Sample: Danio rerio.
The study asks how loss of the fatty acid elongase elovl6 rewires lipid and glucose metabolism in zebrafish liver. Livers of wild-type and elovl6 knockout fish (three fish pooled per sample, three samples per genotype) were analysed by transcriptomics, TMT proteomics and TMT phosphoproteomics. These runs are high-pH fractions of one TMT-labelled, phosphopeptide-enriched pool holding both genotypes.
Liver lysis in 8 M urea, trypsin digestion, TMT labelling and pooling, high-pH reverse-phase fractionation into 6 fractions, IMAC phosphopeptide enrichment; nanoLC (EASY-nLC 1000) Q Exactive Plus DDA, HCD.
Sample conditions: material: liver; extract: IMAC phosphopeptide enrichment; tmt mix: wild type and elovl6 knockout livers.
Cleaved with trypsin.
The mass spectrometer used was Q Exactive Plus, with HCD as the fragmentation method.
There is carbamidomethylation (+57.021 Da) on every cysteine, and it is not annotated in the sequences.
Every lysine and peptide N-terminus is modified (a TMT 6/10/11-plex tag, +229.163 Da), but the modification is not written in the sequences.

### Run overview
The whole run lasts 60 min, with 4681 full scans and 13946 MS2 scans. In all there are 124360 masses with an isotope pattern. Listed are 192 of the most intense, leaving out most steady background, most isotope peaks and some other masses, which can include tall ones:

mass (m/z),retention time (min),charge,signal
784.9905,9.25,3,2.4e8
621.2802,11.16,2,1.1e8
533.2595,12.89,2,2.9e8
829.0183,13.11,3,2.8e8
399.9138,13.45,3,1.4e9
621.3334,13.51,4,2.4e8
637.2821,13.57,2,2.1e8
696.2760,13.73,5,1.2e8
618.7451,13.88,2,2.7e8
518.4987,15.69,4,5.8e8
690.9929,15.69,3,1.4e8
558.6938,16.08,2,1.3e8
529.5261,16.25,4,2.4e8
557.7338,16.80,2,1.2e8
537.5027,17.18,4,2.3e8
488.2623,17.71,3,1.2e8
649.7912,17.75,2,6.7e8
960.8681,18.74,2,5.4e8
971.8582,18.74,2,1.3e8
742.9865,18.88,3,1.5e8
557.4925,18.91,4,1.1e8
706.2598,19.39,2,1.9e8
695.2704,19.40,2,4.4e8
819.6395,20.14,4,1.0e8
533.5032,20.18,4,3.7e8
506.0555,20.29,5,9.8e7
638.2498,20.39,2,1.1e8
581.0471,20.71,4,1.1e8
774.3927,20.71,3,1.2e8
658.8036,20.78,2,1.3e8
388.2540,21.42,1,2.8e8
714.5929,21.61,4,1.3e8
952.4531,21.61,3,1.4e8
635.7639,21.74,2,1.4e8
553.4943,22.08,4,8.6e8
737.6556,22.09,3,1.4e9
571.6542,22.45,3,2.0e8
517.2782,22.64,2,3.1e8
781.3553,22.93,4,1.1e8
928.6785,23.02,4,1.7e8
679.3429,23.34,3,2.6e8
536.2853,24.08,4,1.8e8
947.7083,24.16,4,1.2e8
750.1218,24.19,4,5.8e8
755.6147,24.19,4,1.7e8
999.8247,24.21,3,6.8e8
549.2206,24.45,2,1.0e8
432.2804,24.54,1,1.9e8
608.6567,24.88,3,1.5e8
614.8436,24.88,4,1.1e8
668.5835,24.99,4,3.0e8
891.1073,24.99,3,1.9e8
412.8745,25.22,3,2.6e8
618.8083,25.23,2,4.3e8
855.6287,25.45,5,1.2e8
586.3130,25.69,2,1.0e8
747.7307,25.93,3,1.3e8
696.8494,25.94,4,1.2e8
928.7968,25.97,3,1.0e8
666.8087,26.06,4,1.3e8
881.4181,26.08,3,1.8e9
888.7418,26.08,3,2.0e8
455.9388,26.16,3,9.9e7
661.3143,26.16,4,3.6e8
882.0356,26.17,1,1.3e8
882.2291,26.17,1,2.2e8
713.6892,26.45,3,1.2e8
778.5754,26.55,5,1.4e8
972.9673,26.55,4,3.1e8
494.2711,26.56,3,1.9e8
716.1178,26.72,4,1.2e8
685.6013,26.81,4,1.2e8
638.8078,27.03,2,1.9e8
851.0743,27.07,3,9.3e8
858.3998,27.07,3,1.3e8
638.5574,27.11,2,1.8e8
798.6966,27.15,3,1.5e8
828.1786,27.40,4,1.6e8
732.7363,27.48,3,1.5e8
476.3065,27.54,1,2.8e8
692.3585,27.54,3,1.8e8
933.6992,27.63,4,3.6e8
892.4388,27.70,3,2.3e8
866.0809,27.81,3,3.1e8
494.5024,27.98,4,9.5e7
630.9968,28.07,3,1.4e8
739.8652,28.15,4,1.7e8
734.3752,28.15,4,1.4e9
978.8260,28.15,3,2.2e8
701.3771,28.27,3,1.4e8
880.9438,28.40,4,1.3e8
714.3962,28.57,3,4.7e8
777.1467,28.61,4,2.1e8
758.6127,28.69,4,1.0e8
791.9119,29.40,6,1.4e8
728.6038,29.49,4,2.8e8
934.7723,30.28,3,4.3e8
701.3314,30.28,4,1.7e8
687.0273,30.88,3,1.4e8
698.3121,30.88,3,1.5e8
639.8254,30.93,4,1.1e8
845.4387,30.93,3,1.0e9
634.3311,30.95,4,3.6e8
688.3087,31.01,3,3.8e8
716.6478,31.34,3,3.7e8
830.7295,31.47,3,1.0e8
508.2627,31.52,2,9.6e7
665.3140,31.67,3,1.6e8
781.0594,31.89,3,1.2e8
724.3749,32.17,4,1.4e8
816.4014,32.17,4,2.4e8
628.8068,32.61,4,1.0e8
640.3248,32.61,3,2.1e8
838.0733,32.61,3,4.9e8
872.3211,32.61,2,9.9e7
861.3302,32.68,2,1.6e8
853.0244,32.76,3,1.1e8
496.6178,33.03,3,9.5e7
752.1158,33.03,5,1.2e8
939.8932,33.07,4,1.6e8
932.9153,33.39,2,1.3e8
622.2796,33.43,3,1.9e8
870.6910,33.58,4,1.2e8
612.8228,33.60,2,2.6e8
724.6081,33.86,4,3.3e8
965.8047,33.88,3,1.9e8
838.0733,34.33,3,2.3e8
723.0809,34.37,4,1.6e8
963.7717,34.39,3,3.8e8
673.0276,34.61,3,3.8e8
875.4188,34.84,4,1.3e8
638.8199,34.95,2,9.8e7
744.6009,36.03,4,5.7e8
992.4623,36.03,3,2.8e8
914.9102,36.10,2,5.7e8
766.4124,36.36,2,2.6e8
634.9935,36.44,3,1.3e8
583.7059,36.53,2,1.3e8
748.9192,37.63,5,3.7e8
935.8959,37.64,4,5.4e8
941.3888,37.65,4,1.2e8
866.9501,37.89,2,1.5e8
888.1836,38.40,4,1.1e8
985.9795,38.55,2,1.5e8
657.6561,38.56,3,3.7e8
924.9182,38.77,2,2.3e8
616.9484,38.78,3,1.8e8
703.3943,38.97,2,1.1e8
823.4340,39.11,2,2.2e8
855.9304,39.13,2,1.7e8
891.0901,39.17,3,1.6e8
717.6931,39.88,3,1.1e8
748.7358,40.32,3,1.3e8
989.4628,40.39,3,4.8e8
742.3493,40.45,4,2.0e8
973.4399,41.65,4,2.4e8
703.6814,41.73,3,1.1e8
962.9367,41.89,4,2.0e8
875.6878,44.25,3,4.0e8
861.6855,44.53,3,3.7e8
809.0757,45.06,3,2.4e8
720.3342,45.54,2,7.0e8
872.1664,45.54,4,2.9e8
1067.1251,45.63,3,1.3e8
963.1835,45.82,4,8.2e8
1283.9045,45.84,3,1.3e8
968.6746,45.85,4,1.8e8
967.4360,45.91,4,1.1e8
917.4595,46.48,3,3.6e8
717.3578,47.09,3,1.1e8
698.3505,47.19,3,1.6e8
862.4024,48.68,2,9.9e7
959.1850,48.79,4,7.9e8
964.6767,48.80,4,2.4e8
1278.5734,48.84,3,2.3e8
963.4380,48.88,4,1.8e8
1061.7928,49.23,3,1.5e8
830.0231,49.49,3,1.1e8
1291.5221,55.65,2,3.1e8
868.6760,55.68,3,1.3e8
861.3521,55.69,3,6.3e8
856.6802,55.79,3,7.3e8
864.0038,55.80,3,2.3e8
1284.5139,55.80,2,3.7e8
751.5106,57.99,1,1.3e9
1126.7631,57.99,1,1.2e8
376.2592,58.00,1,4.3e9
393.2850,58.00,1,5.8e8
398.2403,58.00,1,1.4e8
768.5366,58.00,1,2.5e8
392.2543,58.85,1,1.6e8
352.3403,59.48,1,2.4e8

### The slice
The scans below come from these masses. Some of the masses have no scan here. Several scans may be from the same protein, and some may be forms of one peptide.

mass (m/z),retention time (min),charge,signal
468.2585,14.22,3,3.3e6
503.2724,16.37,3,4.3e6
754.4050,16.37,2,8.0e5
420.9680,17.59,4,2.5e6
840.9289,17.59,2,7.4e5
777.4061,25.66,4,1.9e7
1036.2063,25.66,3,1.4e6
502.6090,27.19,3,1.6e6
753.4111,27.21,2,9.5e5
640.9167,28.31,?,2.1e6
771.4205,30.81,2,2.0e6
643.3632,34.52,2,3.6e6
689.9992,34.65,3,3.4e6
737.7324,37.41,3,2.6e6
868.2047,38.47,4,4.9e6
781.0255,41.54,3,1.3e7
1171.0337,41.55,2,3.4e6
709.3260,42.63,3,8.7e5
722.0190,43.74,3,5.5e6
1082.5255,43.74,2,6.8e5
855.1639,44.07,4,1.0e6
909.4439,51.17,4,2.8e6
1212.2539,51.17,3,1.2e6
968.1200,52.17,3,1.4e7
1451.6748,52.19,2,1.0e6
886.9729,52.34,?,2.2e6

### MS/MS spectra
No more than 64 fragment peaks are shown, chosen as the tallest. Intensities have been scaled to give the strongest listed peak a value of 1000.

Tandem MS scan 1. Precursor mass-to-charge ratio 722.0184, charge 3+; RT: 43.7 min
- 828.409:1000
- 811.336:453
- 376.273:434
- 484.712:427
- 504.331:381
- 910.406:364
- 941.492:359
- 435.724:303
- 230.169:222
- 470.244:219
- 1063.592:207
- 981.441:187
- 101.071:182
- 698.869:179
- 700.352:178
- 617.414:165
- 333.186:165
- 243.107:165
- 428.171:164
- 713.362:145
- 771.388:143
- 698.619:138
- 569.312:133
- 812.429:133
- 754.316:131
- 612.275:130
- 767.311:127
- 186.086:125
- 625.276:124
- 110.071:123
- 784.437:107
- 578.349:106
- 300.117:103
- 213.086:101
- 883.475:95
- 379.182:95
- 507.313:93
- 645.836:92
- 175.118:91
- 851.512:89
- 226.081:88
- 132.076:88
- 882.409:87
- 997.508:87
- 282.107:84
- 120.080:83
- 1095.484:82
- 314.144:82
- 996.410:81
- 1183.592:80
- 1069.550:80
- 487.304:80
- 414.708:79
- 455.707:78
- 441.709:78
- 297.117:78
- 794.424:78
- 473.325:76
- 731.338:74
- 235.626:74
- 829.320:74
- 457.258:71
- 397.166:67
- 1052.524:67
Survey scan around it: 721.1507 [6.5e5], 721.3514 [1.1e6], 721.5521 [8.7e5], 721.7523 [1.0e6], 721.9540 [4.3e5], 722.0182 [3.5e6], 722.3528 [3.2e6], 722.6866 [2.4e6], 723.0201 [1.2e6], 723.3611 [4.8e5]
Marked peaks: 175.118: y1 +R, 333.186: y3 +GT, 470.244: y4 +H, 235.626: y4 2+, 569.312: y5 +V, 700.352: y6 +M, 771.388: y7 +A, 828.409: y8 +G, 414.708: y8 2+, 941.492: y9 +L, 1069.550: y10 +Q, 1183.592: y11 +N, 397.166: b1 +S(ph), 625.276: b3 +LD, 754.316: b4 +E, 811.336: b5 +G, 910.406: b6 +V, 981.441: b7 +A, 1095.484: b8 +N, 1052.524: y10-NH3, 713.362: b5-H3PO4, 812.429: b6-H3PO4, 997.508: b8-H3PO4, 882.409: a6, 186.086: internal AN, 243.107: internal NQ, 314.144: internal ANQ, 101.071: immonium Q, 110.071: immonium H, 230.169: whole tag
Suggested sequence: S(ph)LDEGVANQLGAMVHGTR (confidence 99%)

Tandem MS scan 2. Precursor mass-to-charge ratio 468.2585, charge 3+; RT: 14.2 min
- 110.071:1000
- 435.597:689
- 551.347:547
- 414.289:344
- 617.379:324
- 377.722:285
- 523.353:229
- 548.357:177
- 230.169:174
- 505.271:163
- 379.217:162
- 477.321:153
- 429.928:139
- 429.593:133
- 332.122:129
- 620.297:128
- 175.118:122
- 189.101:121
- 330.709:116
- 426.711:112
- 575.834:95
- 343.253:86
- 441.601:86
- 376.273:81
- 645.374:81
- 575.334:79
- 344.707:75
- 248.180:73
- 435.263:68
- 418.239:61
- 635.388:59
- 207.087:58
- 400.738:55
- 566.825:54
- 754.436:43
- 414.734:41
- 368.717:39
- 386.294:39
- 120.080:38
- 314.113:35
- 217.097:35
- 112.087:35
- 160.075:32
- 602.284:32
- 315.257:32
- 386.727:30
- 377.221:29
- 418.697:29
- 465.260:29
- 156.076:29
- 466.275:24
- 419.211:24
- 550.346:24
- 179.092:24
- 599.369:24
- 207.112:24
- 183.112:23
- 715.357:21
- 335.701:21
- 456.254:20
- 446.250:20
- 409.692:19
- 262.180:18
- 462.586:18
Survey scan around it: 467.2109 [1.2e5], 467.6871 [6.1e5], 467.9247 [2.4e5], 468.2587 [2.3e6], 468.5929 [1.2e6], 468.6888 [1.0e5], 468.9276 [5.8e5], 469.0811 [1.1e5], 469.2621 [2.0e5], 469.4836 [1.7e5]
Marked peaks: 376.273: y1 +K, 477.321: y2 +T, 548.357: y3 +A, 715.357: y4 +S(ph), 426.711: y5 2+ +H, 343.253: b1 +L, 414.289: b2 +A, 551.347: b3 +H, 344.707: b4 2+ +H, 617.379: y4-H3PO4, 754.436: y5-H3PO4, 377.722: y5-H3PO4 2+, 446.250: y6-H3PO4 2+, 335.701: b4-H2O 2+, 379.217: b5-H3PO4 2+, 414.734: b6-H3PO4 2+, 465.260: b7-H3PO4 2+, 315.257: a1, 386.294: a2, 523.353: a3, 435.597: precursor-H3PO4 3+, 110.071: immonium H, 230.169: whole tag
Suggested sequence: LAHHS(ph)ATK (confidence 99%)

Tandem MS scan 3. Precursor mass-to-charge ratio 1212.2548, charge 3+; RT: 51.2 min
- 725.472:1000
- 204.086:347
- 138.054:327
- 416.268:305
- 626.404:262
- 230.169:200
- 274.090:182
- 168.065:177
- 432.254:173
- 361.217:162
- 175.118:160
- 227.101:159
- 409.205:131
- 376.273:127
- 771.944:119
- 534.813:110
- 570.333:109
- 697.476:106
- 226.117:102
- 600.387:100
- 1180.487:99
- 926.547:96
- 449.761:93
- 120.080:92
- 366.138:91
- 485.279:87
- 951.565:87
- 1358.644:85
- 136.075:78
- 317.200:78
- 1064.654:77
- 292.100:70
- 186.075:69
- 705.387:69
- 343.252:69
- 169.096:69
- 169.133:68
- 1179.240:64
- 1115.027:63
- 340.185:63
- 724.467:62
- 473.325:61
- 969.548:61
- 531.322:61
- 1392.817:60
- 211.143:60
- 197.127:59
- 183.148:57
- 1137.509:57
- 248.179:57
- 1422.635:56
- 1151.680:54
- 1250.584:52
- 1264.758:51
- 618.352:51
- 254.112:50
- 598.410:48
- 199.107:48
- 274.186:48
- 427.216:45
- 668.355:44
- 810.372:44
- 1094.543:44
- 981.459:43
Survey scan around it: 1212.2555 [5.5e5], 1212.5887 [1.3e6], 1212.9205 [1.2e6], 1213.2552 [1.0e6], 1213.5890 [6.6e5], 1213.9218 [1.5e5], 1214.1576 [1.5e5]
Marked peaks: 175.118: y1 +R, 274.186: y2 +V, 361.217: y3 +S, 432.254: y4 +A, 531.322: y5 +V, 618.352: y6 +S, 705.387: y7 +S, 981.459: y9 +EM(ox), 317.200: b1 +S, 416.268: b2 +V, 626.404: b4 +PL, 725.472: b5 +V, 951.565: b7 +PE, 1064.654: b8 +L, 1151.680: b9 +S, 1264.758: b10 +L, 1392.817: b11 +Q, 1137.509: y11-H3PO4, 1422.635: y14-H3PO4, 598.410: a4, 697.476: a5, 169.133: internal VP-CO, 183.148: internal PL-CO, 197.127: internal VP, 199.107: internal PE-CO, 211.143: internal PL, 227.101: internal PE, 340.185: internal PEL, 427.216: internal PELS, 668.355: internal PELSLQ, 136.075: immonium Y, 230.169: whole tag
Suggested sequence: SVPLVPELSLQNSQASYAGDLSS(ph)EM(ox)SSVASVR with an M+1 precursor (confidence 50%); else SVPLVPELSLQNSQASYAGDLS(ph)SEM(ox)SSVASVR with an M+1 precursor (confidence 35%); else SVPLVPELSLQN(deam)SQASYAGDLS(ph)SEM(ox)SSVASVR (confidence 5%)

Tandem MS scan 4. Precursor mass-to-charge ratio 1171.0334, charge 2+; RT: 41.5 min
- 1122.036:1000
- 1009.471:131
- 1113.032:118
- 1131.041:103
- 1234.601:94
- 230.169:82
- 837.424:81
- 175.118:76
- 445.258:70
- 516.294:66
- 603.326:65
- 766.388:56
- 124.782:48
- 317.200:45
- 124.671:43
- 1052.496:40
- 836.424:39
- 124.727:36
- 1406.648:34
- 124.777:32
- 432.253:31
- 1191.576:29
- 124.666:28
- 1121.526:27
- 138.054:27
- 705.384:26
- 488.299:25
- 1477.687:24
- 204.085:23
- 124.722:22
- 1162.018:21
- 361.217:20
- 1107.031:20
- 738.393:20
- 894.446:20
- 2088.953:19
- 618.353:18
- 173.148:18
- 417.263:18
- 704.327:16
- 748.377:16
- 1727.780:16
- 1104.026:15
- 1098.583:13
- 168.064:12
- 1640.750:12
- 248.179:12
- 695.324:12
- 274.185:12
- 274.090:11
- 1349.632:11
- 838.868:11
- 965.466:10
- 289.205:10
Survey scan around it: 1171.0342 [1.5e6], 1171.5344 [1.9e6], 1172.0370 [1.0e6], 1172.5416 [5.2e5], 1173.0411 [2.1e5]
Marked peaks: 175.118: y1 +R, 274.185: y2 +V, 361.217: y3 +S, 432.253: y4 +A, 618.353: y6 +SV, 705.384: y7 +S, 836.424: y8 +M, 965.466: y9 +E, 1052.496: y10 +S, 317.200: b1 +S, 445.258: b2 +Q, 516.294: b3 +A, 603.326: b4 +S, 766.388: b5 +Y, 837.424: b6 +A, 894.446: b7 +G, 1009.471: b8 +D, 1121.526: y11-H3PO4, 1234.601: y12-H3PO4, 1349.632: y13-H3PO4, 1406.648: y14-H3PO4, 1477.687: y15-H3PO4, 1640.750: y16-H3PO4, 1727.780: y17-H3PO4, 748.377: b5-H2O, 1191.576: b10-H3PO4, 289.205: a1, 417.263: a2, 488.299: a3, 738.393: a5, 1122.036: precursor-H3PO4 2+, 1162.018: precursor-H2O 2+, 230.169: whole tag
Suggested sequence: SQASYAGDLS(ph)SEMSSVASVR (confidence 98%)

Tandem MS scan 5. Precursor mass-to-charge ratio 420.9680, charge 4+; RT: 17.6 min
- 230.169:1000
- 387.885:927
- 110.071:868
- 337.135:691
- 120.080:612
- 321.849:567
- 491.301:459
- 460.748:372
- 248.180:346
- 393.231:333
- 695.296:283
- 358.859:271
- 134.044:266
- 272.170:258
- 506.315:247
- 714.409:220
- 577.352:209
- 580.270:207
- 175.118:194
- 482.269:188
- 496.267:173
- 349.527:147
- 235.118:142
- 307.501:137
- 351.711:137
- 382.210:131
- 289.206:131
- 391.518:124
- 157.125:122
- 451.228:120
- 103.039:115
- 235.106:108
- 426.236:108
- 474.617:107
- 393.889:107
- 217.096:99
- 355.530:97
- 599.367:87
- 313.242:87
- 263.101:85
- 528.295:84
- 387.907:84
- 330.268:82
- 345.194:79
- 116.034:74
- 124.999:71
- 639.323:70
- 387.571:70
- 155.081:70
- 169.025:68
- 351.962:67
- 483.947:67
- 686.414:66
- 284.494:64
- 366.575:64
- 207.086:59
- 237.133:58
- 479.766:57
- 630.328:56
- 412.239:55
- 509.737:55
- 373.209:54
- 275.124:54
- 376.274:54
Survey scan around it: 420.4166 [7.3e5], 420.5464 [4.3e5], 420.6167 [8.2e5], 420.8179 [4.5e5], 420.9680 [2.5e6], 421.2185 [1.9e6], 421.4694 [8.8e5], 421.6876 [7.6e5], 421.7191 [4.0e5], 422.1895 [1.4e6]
Marked peaks: 134.044: y1 +D, 491.301: y2 +K, 393.231: b1 +Y, 506.315: b2 +L, 577.352: b3 +A, 714.409: b4 +H, 426.236: b5 2+ +H, 284.494: b5 3+, 509.737: b6 2+ +S(ph), 116.034: y1-H2O, 460.748: b6-H3PO4 2+, 496.267: b7-H3PO4 2+, 686.414: a4, 110.071: immonium H, 230.169: whole tag
Suggested sequence: YLAHHS(ph)ATKD (confidence 98%)

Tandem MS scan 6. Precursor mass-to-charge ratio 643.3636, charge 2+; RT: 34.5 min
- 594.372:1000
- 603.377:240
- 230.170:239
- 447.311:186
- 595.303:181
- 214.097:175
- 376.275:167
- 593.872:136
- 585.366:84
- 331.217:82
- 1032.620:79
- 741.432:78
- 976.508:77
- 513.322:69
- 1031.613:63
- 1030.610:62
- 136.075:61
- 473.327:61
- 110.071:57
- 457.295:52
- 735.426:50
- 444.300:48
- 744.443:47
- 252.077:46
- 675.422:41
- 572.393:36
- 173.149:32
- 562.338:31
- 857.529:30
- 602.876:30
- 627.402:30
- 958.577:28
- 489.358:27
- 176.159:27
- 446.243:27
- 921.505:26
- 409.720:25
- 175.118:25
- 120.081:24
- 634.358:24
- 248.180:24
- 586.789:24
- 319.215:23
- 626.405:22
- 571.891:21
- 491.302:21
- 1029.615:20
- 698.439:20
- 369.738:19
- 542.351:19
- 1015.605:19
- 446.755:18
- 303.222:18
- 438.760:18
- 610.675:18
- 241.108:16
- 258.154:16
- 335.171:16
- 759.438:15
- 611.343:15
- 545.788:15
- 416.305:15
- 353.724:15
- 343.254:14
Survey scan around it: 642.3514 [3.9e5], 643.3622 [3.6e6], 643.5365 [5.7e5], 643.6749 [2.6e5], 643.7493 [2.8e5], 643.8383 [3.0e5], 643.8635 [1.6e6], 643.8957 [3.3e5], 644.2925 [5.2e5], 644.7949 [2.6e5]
Marked peaks: 376.275: y1 +K, 447.311: y2 +A, 562.338: y3 +D, 675.422: y4 +L, 331.217: b1 +T, 444.300: b2 +L, 744.443: y5-H3PO4, 857.529: y6-H3PO4, 513.322: b3-H3PO4, 626.405: b4-H3PO4, 741.432: b5-H3PO4, 303.222: a1, 416.305: a2, 594.372: precursor-H3PO4 2+, 634.358: precursor-H2O 2+, 230.170: whole tag
Suggested sequence: TLS(ph)LDAK (confidence 85%); else TLS(ph)IDAK (confidence 10%)

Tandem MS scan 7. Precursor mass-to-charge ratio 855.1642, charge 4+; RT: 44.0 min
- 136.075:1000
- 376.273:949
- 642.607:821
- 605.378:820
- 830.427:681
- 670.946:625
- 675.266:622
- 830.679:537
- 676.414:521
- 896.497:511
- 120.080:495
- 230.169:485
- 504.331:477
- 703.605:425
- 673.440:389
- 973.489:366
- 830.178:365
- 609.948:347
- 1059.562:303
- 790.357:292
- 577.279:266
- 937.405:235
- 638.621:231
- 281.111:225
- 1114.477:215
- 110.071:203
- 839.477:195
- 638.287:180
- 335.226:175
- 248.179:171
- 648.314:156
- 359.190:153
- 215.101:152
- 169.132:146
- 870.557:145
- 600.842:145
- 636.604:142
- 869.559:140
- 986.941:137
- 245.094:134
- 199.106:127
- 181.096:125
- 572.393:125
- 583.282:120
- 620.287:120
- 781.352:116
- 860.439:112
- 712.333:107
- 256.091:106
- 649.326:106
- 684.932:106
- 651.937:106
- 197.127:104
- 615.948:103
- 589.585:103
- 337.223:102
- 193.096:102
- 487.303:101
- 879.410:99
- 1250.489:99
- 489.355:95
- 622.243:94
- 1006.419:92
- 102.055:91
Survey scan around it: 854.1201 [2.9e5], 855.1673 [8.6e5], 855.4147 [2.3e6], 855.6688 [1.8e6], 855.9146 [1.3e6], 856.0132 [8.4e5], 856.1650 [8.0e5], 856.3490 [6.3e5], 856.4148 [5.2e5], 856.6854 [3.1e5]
Marked peaks: 376.273: y1 +K, 504.331: y2 +Q, 605.378: y3 +T, 676.414: y4 +A, 839.477: y5 +Y, 896.497: y6 +G, 1059.562: y7 +Y, 620.287: b4, 830.427: b6 +PL, 712.333: b11 2+, 937.405: b15 2+, 986.941: b16 2+ +V, 487.303: y2-NH3, 790.357: b13-H3PO4 2+, 1114.477: b19-H2O 2+, 169.132: internal PV-CO, 197.127: internal PV, 215.101: internal VD, 102.055: immonium E, 110.071: immonium H, 136.075: immonium Y, 230.169: whole tag
Suggested sequence: M(ox)GGEPLPHMNNSS(ph)PVVDASLYGYATQK (confidence 80%); else M(ox)GGEPLPHMNNS(ph)SPVVDASLYGYATQK (confidence 20%)

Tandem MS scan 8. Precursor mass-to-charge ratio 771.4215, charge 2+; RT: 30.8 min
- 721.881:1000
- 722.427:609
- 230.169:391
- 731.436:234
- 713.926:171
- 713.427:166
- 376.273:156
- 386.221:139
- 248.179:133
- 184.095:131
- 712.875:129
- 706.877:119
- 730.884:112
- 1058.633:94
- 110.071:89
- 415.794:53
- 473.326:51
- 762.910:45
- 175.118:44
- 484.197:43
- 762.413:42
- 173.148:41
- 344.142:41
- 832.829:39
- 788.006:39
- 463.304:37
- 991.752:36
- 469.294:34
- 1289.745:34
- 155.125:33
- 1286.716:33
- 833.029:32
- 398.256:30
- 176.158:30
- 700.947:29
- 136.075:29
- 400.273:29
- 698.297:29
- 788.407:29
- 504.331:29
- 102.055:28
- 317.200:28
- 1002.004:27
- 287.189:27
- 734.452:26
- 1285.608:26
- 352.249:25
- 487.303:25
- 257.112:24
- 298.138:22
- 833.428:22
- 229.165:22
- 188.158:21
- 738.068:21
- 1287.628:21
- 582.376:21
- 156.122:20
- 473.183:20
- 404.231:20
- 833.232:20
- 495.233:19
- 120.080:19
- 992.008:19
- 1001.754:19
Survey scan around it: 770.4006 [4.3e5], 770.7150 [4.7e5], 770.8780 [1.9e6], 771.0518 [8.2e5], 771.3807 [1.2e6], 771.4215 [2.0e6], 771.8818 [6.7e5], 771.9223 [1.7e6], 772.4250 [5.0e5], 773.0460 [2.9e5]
Marked peaks: 376.273: y1 +K, 463.304: y2 +S, 734.452: y5 +SAL, 1058.633: y8 +PVQ, 317.200: b1 +S, 484.197: b2 +S(ph), 386.221: b2-H3PO4, 722.427: precursor-H3PO4 2+, 762.413: precursor-H2O 2+, 230.169: whole tag, 762.910: precursor-H2O 2+ iso1
Suggested sequence: SS(ph)PVQSALSK (confidence 55%)

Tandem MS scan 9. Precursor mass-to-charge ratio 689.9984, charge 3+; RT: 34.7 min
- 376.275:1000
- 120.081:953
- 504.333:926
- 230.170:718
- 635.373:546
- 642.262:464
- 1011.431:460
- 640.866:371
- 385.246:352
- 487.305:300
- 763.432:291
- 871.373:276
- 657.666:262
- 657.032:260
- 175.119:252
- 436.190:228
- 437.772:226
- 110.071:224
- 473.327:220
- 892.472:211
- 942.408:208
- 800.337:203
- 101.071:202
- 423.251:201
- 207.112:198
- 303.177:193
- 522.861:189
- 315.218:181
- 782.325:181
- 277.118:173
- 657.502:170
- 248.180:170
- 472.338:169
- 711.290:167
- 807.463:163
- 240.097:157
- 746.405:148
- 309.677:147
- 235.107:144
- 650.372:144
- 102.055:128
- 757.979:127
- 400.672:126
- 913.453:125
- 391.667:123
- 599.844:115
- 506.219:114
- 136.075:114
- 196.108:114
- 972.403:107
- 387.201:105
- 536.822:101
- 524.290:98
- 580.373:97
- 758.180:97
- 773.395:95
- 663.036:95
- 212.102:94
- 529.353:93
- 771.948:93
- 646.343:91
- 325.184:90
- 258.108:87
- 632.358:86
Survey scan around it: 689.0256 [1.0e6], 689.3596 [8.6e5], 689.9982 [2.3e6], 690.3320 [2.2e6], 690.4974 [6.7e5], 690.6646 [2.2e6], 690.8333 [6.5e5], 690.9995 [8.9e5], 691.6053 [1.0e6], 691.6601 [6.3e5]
Marked peaks: 376.275: y1 +K, 504.333: y2 +Q, 635.373: y3 +M, 763.432: y4 +Q, 892.472: y5 +E, 642.262: b4, 800.337: b6 +SA, 871.373: b7 +A, 942.408: b8 +A, 487.305: y2-NH3, 309.677: y3-NH3 2+, 746.405: y4-NH3, 711.290: b5-H2O, 782.325: b6-H2O, 773.395: b7-H3PO4, 1011.431: b9-H2O, 207.112: internal SF-CO, 235.107: internal SF, 240.097: internal EQ-H2O, 258.108: internal EQ, 277.118: internal FE, 101.071: immonium Q, 102.055: immonium E, 120.081: immonium F, 230.170: whole tag
Suggested sequence: TS(ph)SGSAAASFEQMQK (confidence 55%); else TSS(ph)GSAAASFEQMQK (confidence 35%); else T(ph)SSGSAAASFEQMQK (confidence 10%)

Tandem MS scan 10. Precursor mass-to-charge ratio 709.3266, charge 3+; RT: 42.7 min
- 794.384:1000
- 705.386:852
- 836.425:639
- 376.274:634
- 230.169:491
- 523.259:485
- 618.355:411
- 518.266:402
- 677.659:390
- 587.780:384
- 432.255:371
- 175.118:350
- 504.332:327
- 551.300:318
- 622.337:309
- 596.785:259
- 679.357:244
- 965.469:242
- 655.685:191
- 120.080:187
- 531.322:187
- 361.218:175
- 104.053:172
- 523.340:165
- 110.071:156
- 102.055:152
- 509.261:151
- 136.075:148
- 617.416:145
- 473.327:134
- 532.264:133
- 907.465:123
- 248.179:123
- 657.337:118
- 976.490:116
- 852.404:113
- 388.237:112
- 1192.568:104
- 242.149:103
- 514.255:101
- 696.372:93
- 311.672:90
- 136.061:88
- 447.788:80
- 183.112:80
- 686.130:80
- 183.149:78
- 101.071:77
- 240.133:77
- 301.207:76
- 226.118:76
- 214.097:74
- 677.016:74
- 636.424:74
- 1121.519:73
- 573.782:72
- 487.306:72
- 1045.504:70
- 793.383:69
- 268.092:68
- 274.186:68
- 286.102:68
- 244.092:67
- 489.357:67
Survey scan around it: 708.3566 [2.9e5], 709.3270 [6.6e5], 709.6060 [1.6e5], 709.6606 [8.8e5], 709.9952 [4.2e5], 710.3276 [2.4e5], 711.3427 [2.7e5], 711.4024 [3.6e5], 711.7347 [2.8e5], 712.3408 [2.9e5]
Compared with scan 4, the neutral mass is about 215.09 Da lighter. The peaks in common include that scan's y1, y2, y3, y4, y6, y7, y8 and y9. Moved by the same mass: scan 4's b3 to 301.207 (b1 here), b4 to 388.237 (b2 here), b5 to 551.300 (b3 here), b6 to 622.337 (b4 here), b7 to 679.357 (b5 here).
Marked peaks: 175.118: y1 +R, 274.186: y2 +V, 361.218: y3 +S, 432.255: y4 +A, 531.322: y5 +V, 618.355: y6 +S, 705.386: y7 +S, 836.425: y8 +M, 965.469: y9 +E, 301.207: b1 +A, 388.237: b2 +S, 551.300: b3 +Y, 622.337: b4 +A, 679.357: b5 +G, 794.384: b6 +D, 907.465: b7 +L, 1121.519: y11-H3PO4, 976.490: b8-H2O, 1192.568: b10-H3PO4, 244.092: internal AGD, 102.055: immonium E, 104.053: immonium M, 136.075: immonium Y, 230.169: whole tag
Suggested sequence: ASYAGDLSS(ph)EMSSVASVR (confidence 65%); else ASYAGDLS(ph)SEMSSVASVR (confidence 35%)

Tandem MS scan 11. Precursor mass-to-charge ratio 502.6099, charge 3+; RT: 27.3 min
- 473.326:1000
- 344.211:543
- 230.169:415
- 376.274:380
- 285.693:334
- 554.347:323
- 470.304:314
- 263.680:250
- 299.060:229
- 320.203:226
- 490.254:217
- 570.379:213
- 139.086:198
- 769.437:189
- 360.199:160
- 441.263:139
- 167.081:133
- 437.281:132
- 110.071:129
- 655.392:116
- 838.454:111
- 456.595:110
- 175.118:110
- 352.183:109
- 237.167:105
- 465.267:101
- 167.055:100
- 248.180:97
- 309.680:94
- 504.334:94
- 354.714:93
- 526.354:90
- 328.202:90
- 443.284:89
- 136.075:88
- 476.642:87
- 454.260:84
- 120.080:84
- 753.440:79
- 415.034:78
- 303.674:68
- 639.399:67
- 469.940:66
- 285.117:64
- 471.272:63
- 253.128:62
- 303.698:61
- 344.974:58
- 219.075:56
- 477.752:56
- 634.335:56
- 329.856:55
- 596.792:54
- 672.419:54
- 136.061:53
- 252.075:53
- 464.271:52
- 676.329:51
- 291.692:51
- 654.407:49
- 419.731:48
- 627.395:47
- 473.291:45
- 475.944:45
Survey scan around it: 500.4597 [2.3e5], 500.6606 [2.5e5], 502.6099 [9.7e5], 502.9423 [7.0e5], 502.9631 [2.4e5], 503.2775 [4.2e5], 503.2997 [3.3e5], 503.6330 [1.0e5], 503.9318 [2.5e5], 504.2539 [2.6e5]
Marked peaks: 376.274: y1 +K, 473.326: y2 +P, 237.167: y2 2+, 570.379: y3 +P, 285.693: y3 2+, 344.211: b1 +N, 441.263: b2 +P, 554.347: b3 +I, 655.392: b4 +T, 769.437: b5 +N, 639.399: y4-H3PO4, 320.203: y4-H3PO4 2+, 753.440: y5-H3PO4, 838.454: b6-H3PO4, 526.354: a3, 627.395: a4, 230.169: whole tag
Suggested sequence: NPITNS(ph)PPK (confidence 99%)

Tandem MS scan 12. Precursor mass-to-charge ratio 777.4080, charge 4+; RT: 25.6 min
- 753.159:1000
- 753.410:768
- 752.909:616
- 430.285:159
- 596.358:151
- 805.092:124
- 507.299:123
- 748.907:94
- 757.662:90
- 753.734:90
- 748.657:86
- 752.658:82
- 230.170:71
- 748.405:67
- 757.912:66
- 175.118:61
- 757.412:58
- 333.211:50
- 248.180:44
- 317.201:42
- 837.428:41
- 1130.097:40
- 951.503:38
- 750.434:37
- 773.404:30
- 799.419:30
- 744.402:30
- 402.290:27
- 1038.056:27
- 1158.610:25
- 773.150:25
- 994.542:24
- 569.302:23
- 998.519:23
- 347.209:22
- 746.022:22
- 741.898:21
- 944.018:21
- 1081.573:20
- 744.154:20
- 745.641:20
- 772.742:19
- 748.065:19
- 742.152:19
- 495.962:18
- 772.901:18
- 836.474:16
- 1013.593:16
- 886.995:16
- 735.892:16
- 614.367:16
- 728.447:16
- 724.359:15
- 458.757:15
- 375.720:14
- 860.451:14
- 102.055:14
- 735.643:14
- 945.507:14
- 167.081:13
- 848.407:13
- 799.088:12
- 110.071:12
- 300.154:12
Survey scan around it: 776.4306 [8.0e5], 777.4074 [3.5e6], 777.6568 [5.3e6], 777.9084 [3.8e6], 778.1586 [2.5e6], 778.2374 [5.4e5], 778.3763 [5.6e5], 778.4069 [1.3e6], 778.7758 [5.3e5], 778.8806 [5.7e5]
Marked peaks: 175.118: y1 +R, 569.302: y5, 1013.593: y7 +SK, 507.299: y7 2+, 495.962: y9 3+ +KD, 836.474: y11 2+ +GE, 886.995: y12 2+ +T, 944.018: y13 2+ +N, 994.542: y14 2+ +T, 1038.056: y15 2+ +S, 1081.573: y16 2+ +S, 1130.097: y17 2+ +P, 753.734: y17 3+, 1158.610: y18 2+ +G, 772.742: y18 3+, 805.092: y19 3+ +P, 317.201: b1 +S, 430.285: b2 +L, 848.407: b6, 596.358: b4-H3PO4, 750.434: b6-H3PO4, 998.519: b16-H3PO4 2+, 402.290: a2, 752.909: precursor-H3PO4 4+, 772.901: precursor-H2O 4+, 773.150: precursor-NH3 4+, 102.055: immonium E, 230.170: whole tag, 753.159: precursor-H3PO4 4+ iso1, 753.410: precursor-H3PO4 4+ iso2, 773.404: precursor-NH3 4+ iso1
Suggested sequence: SLPS(ph)PGPSSTNTGEKDSKPAPER (confidence 99%)

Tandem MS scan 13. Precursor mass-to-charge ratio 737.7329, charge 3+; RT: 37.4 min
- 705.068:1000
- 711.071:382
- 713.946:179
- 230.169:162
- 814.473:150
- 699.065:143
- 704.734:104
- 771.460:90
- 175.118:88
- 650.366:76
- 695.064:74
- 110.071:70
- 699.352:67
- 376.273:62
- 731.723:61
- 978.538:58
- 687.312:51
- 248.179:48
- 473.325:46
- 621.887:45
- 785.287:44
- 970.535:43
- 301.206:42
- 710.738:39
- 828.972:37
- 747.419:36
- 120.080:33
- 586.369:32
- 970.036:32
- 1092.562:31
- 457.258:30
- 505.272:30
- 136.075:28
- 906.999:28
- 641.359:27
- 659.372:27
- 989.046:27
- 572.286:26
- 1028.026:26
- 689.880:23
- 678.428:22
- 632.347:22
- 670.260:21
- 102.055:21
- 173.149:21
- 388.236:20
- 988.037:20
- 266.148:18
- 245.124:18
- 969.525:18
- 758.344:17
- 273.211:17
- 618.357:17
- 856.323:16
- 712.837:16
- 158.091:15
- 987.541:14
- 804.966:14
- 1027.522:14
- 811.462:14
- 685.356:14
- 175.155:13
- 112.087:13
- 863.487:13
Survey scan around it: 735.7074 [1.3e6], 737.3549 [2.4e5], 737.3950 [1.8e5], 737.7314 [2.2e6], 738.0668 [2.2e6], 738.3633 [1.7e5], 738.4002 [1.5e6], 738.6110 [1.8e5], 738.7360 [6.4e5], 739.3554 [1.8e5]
Marked peaks: 175.118: y1 +R, 505.272: y5, 618.357: y6 +L, 814.473: y8 +PV, 586.369: y9 2+ +K, 621.887: y10 2+ +A, 678.428: y11 2+ +L, 713.946: y12 2+ +A, 771.460: y13 2+ +D, 828.972: y14 2+ +D, 301.206: b1 +A, 388.236: b2 +S, 670.260: b4 +S(ph)D, 785.287: b5 +D, 856.323: b6 +A, 699.352: b9 2+ +LAK, 158.091: y1-NH3, 245.124: y2-NH3, 863.487: y15-H3PO4 2+, 906.999: y16-H3PO4 2+, 457.258: b3-H3PO4, 572.286: b4-H3PO4, 687.312: b5-H3PO4, 758.344: b6-H3PO4, 650.366: b9-H3PO4 2+, 804.966: b12-H3PO4 2+, 970.036: b16-H3PO4 2+, 273.211: a1, 705.068: precursor-H3PO4 3+, 731.723: precursor-H2O 3+, 112.087: immonium R-NH3, 230.169: whole tag, 970.535: b16-H3PO4 2+ iso1
Suggested sequence: ASS(ph)DDALAKPVLGSVSR (confidence 98%)

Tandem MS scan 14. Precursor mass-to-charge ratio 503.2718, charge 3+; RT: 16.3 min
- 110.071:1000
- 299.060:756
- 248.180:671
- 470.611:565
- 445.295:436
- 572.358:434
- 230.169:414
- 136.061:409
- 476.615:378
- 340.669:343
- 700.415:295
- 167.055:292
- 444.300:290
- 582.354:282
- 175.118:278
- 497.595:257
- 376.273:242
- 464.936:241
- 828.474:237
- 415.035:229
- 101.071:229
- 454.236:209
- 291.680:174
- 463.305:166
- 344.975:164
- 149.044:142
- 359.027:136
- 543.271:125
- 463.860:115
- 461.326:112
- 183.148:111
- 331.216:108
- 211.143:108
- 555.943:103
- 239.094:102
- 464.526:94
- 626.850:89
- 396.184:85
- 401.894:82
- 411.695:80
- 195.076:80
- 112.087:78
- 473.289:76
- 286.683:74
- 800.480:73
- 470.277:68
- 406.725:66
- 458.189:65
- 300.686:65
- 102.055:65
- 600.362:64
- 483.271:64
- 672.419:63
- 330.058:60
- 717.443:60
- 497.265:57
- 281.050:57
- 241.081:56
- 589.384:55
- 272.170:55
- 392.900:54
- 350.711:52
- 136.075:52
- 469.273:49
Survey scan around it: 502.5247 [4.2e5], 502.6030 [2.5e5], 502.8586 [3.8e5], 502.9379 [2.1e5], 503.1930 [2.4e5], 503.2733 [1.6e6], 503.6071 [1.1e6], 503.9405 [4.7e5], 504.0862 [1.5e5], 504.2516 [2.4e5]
Marked peaks: 376.273: y1 +K, 543.271: y2 +S(ph), 340.669: y3 2+ +H, 331.216: b1 +T, 444.300: b2 +L, 572.358: b3 +Q, 700.415: b4 +Q, 828.474: b5 +Q, 483.271: b6 2+ +H, 445.295: y2-H3PO4, 582.354: y3-H3PO4, 291.680: y3-H3PO4 2+, 396.184: y4-NH3 2+, 672.419: a4, 800.480: a5, 470.611: precursor-H3PO4 3+, 497.265: precursor-H2O 3+, 497.595: precursor-NH3 3+, 101.071: immonium Q, 110.071: immonium H, 230.169: whole tag
Suggested sequence: TLQQQHS(ph)K (confidence 99%)

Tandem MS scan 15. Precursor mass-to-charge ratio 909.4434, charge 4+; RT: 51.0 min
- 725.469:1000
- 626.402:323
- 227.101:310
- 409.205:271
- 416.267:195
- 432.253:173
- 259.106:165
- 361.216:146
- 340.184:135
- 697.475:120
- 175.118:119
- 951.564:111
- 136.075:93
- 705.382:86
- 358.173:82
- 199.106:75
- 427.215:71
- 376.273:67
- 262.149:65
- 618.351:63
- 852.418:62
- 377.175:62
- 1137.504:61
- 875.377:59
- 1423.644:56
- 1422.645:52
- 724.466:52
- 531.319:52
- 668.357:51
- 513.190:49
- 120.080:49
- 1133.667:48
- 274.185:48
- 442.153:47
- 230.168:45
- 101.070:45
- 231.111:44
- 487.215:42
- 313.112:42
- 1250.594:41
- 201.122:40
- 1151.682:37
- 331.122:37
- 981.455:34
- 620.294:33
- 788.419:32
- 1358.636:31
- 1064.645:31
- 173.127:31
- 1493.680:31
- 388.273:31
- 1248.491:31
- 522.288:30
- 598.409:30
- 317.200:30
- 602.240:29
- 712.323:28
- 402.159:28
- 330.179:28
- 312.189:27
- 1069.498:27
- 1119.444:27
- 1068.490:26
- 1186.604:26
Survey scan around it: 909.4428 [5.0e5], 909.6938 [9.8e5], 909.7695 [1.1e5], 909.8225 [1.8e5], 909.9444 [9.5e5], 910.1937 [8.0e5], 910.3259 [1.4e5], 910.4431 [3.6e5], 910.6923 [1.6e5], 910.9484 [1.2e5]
Marked peaks: 175.118: y1 +R, 274.185: y2 +V, 361.216: y3 +S, 432.253: y4 +A, 531.319: y5 +V, 618.351: y6 +S, 705.382: y7 +S, 852.418: y8 +M(ox), 981.455: y9 +E, 1068.490: y10 +S, 317.200: b1 +S, 416.267: b2 +V, 626.402: b4 +PL, 725.469: b5 +V, 951.564: b7 +PE, 1064.645: b8 +L, 1151.682: b9 +S, 788.419: y8-CH4SO, 1137.504: y11-H3PO4, 1250.594: y12-H3PO4, 1422.645: y14-H3PO4, 1493.680: y15-H3PO4, 1133.667: b9-H2O, 388.273: a2, 598.409: a4, 697.475: a5, 173.127: internal LS-CO, 199.106: internal PE-CO, 201.122: internal LS, 227.101: internal PE, 340.184: internal PEL, 427.215: internal PELS, 668.357: internal PELSLQ, 101.070: immonium Q, 136.075: immonium Y, 230.168: whole tag, 1069.498: y10 iso1, 1423.644: y14-H3PO4 iso1
Suggested sequence: SVPLVPELSLQNSQASYAGDLS(ph)SEM(ox)SSVASVR with an M+1 precursor (confidence 70%); else SVPLVPELSLQN(deam)SQASYAGDLS(ph)SEM(ox)SSVASVR (confidence 15%)

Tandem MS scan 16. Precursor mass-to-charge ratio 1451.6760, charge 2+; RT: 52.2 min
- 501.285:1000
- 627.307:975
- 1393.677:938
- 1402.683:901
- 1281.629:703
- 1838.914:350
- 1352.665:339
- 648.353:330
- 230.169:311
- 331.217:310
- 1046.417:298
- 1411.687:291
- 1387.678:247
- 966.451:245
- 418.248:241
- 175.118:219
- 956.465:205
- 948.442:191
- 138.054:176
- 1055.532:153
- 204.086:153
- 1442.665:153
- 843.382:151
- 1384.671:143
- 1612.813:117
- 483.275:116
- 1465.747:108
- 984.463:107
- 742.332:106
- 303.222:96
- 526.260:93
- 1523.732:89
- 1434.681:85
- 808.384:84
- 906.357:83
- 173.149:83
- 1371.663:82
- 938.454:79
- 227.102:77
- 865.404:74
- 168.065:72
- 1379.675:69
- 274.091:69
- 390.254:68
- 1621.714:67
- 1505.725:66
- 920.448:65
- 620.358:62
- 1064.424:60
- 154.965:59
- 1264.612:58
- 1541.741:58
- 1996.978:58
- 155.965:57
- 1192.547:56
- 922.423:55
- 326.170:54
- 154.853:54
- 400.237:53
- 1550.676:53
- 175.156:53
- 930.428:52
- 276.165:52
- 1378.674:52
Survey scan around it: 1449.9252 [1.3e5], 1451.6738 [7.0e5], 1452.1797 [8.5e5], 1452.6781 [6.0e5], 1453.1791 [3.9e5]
Marked peaks: 175.118: y1 +R, 276.165: y2 +T, 526.260: y4 +SY, 627.307: y5 +T, 742.332: y6 +D, 843.382: y7 +T, 956.465: y8 +L, 1055.532: y9 +V, 1281.629: y11 +PE, 1352.665: y12 +A, 1465.747: y13 +L, 1612.813: y14 +F, 1838.914: y16 +PE, 1996.978: y18 +GT, 331.217: b1 +T, 418.248: b2 +S, 906.357: b5 +T(ph)FC, 1064.424: b7 +GT, 1550.676: b11, 1621.714: b12 +A, 938.454: y8-H2O, 1264.612: y11-NH3, 400.237: b2-H2O, 501.285: b3-H3PO4, 648.353: b4-H3PO4, 808.384: b5-H3PO4, 865.404: b6-H3PO4, 966.451: b7-H3PO4, 1046.417: b7-H2O, 1192.547: b9-H3PO4, 1523.732: b12-H3PO4, 303.222: a1, 390.254: a2, 1402.683: precursor-H3PO4 2+, 1442.665: precursor-H2O 2+, 227.102: internal PE, 326.170: internal PEV, 230.169: whole tag
Suggested sequence: TST(ph)FCGTPEFLAPEVLTDTSYTR (confidence 85%); else TS(ph)TFCGTPEFLAPEVLTDTSYTR (confidence 10%)

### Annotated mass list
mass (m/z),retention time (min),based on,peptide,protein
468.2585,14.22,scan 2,LAHHS(ph)ATK,vtg1
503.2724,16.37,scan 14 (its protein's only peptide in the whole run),TLQQQHS(ph)K,eml3 (rests on one peptide)
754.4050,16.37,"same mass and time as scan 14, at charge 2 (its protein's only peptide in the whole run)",TLQQQHS(ph)K,eml3 (rests on one peptide)
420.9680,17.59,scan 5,YLAHHS(ph)ATKD,vtg1
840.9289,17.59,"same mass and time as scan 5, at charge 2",YLAHHS(ph)ATKD,vtg1
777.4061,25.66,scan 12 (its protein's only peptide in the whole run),SLPS(ph)PGPSSTNTGEKDSKPAPER,pcif1 (rests on one peptide)
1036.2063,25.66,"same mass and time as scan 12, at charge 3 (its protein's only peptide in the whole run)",SLPS(ph)PGPSSTNTGEKDSKPAPER,pcif1 (rests on one peptide)
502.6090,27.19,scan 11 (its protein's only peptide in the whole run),NPITNS(ph)PPK,lin52 (rests on one peptide)
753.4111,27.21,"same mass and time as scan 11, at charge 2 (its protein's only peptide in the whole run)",NPITNS(ph)PPK,lin52 (rests on one peptide)
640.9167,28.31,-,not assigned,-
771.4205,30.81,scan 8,SS(ph)PVQSALSK (uncertain),"ncoa6, if the peptide is right"
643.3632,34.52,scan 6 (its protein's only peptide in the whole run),TLS(ph)LDAK,rtkna (rests on one peptide)
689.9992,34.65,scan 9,TS(ph)SGSAAASFEQMQK (site uncertain),vtg1
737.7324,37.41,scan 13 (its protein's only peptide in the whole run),ASS(ph)DDALAKPVLGSVSR,specc1 (rests on one peptide)
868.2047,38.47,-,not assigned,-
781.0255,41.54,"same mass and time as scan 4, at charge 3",SQASYAGDLS(ph)SEMSSVASVR,vtg1
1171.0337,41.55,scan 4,SQASYAGDLS(ph)SEMSSVASVR,vtg1
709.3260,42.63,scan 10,ASYAGDLSS(ph)EMSSVASVR (site uncertain),vtg1
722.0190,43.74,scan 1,S(ph)LDEGVANQLGAMVHGTR,fubp3
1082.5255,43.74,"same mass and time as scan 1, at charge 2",S(ph)LDEGVANQLGAMVHGTR,fubp3
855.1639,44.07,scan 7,M(ox)GGEPLPHMNNSS(ph)PVVDASLYGYATQK (site uncertain),fubp3
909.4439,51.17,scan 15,SVPLVPELSLQNSQASYAGDLS(ph)SEM(ox)SSVASVR with an M+1 precursor (uncertain),vtg1
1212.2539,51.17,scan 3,SVPLVPELSLQNSQASYAGDLSS(ph)EM(ox)SSVASVR with an M+1 precursor (modification uncertain),vtg1
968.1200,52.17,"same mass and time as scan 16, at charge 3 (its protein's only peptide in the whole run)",TST(ph)FCGTPEFLAPEVLTDTSYTR (site uncertain),pkn1a (rests on one peptide)
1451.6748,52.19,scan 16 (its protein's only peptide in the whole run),TST(ph)FCGTPEFLAPEVLTDTSYTR (site uncertain),pkn1a (rests on one peptide)
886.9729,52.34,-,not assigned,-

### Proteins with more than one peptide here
- Scans 1 and 7: 2 peptides of Far upstream element-binding protein 3 isoform X1 (fubp3, A0AC58JIU8). These scans cover residues 36-62 and 64-81 of its 643 residues.
- Scans 2, 3, 4, 5, 9, 10 and 15: 6 peptides of Vitellogenin 1 (vtg1, Q1LWN2). These scans cover residues 930-961 and 1133-1157 of its 1362 residues.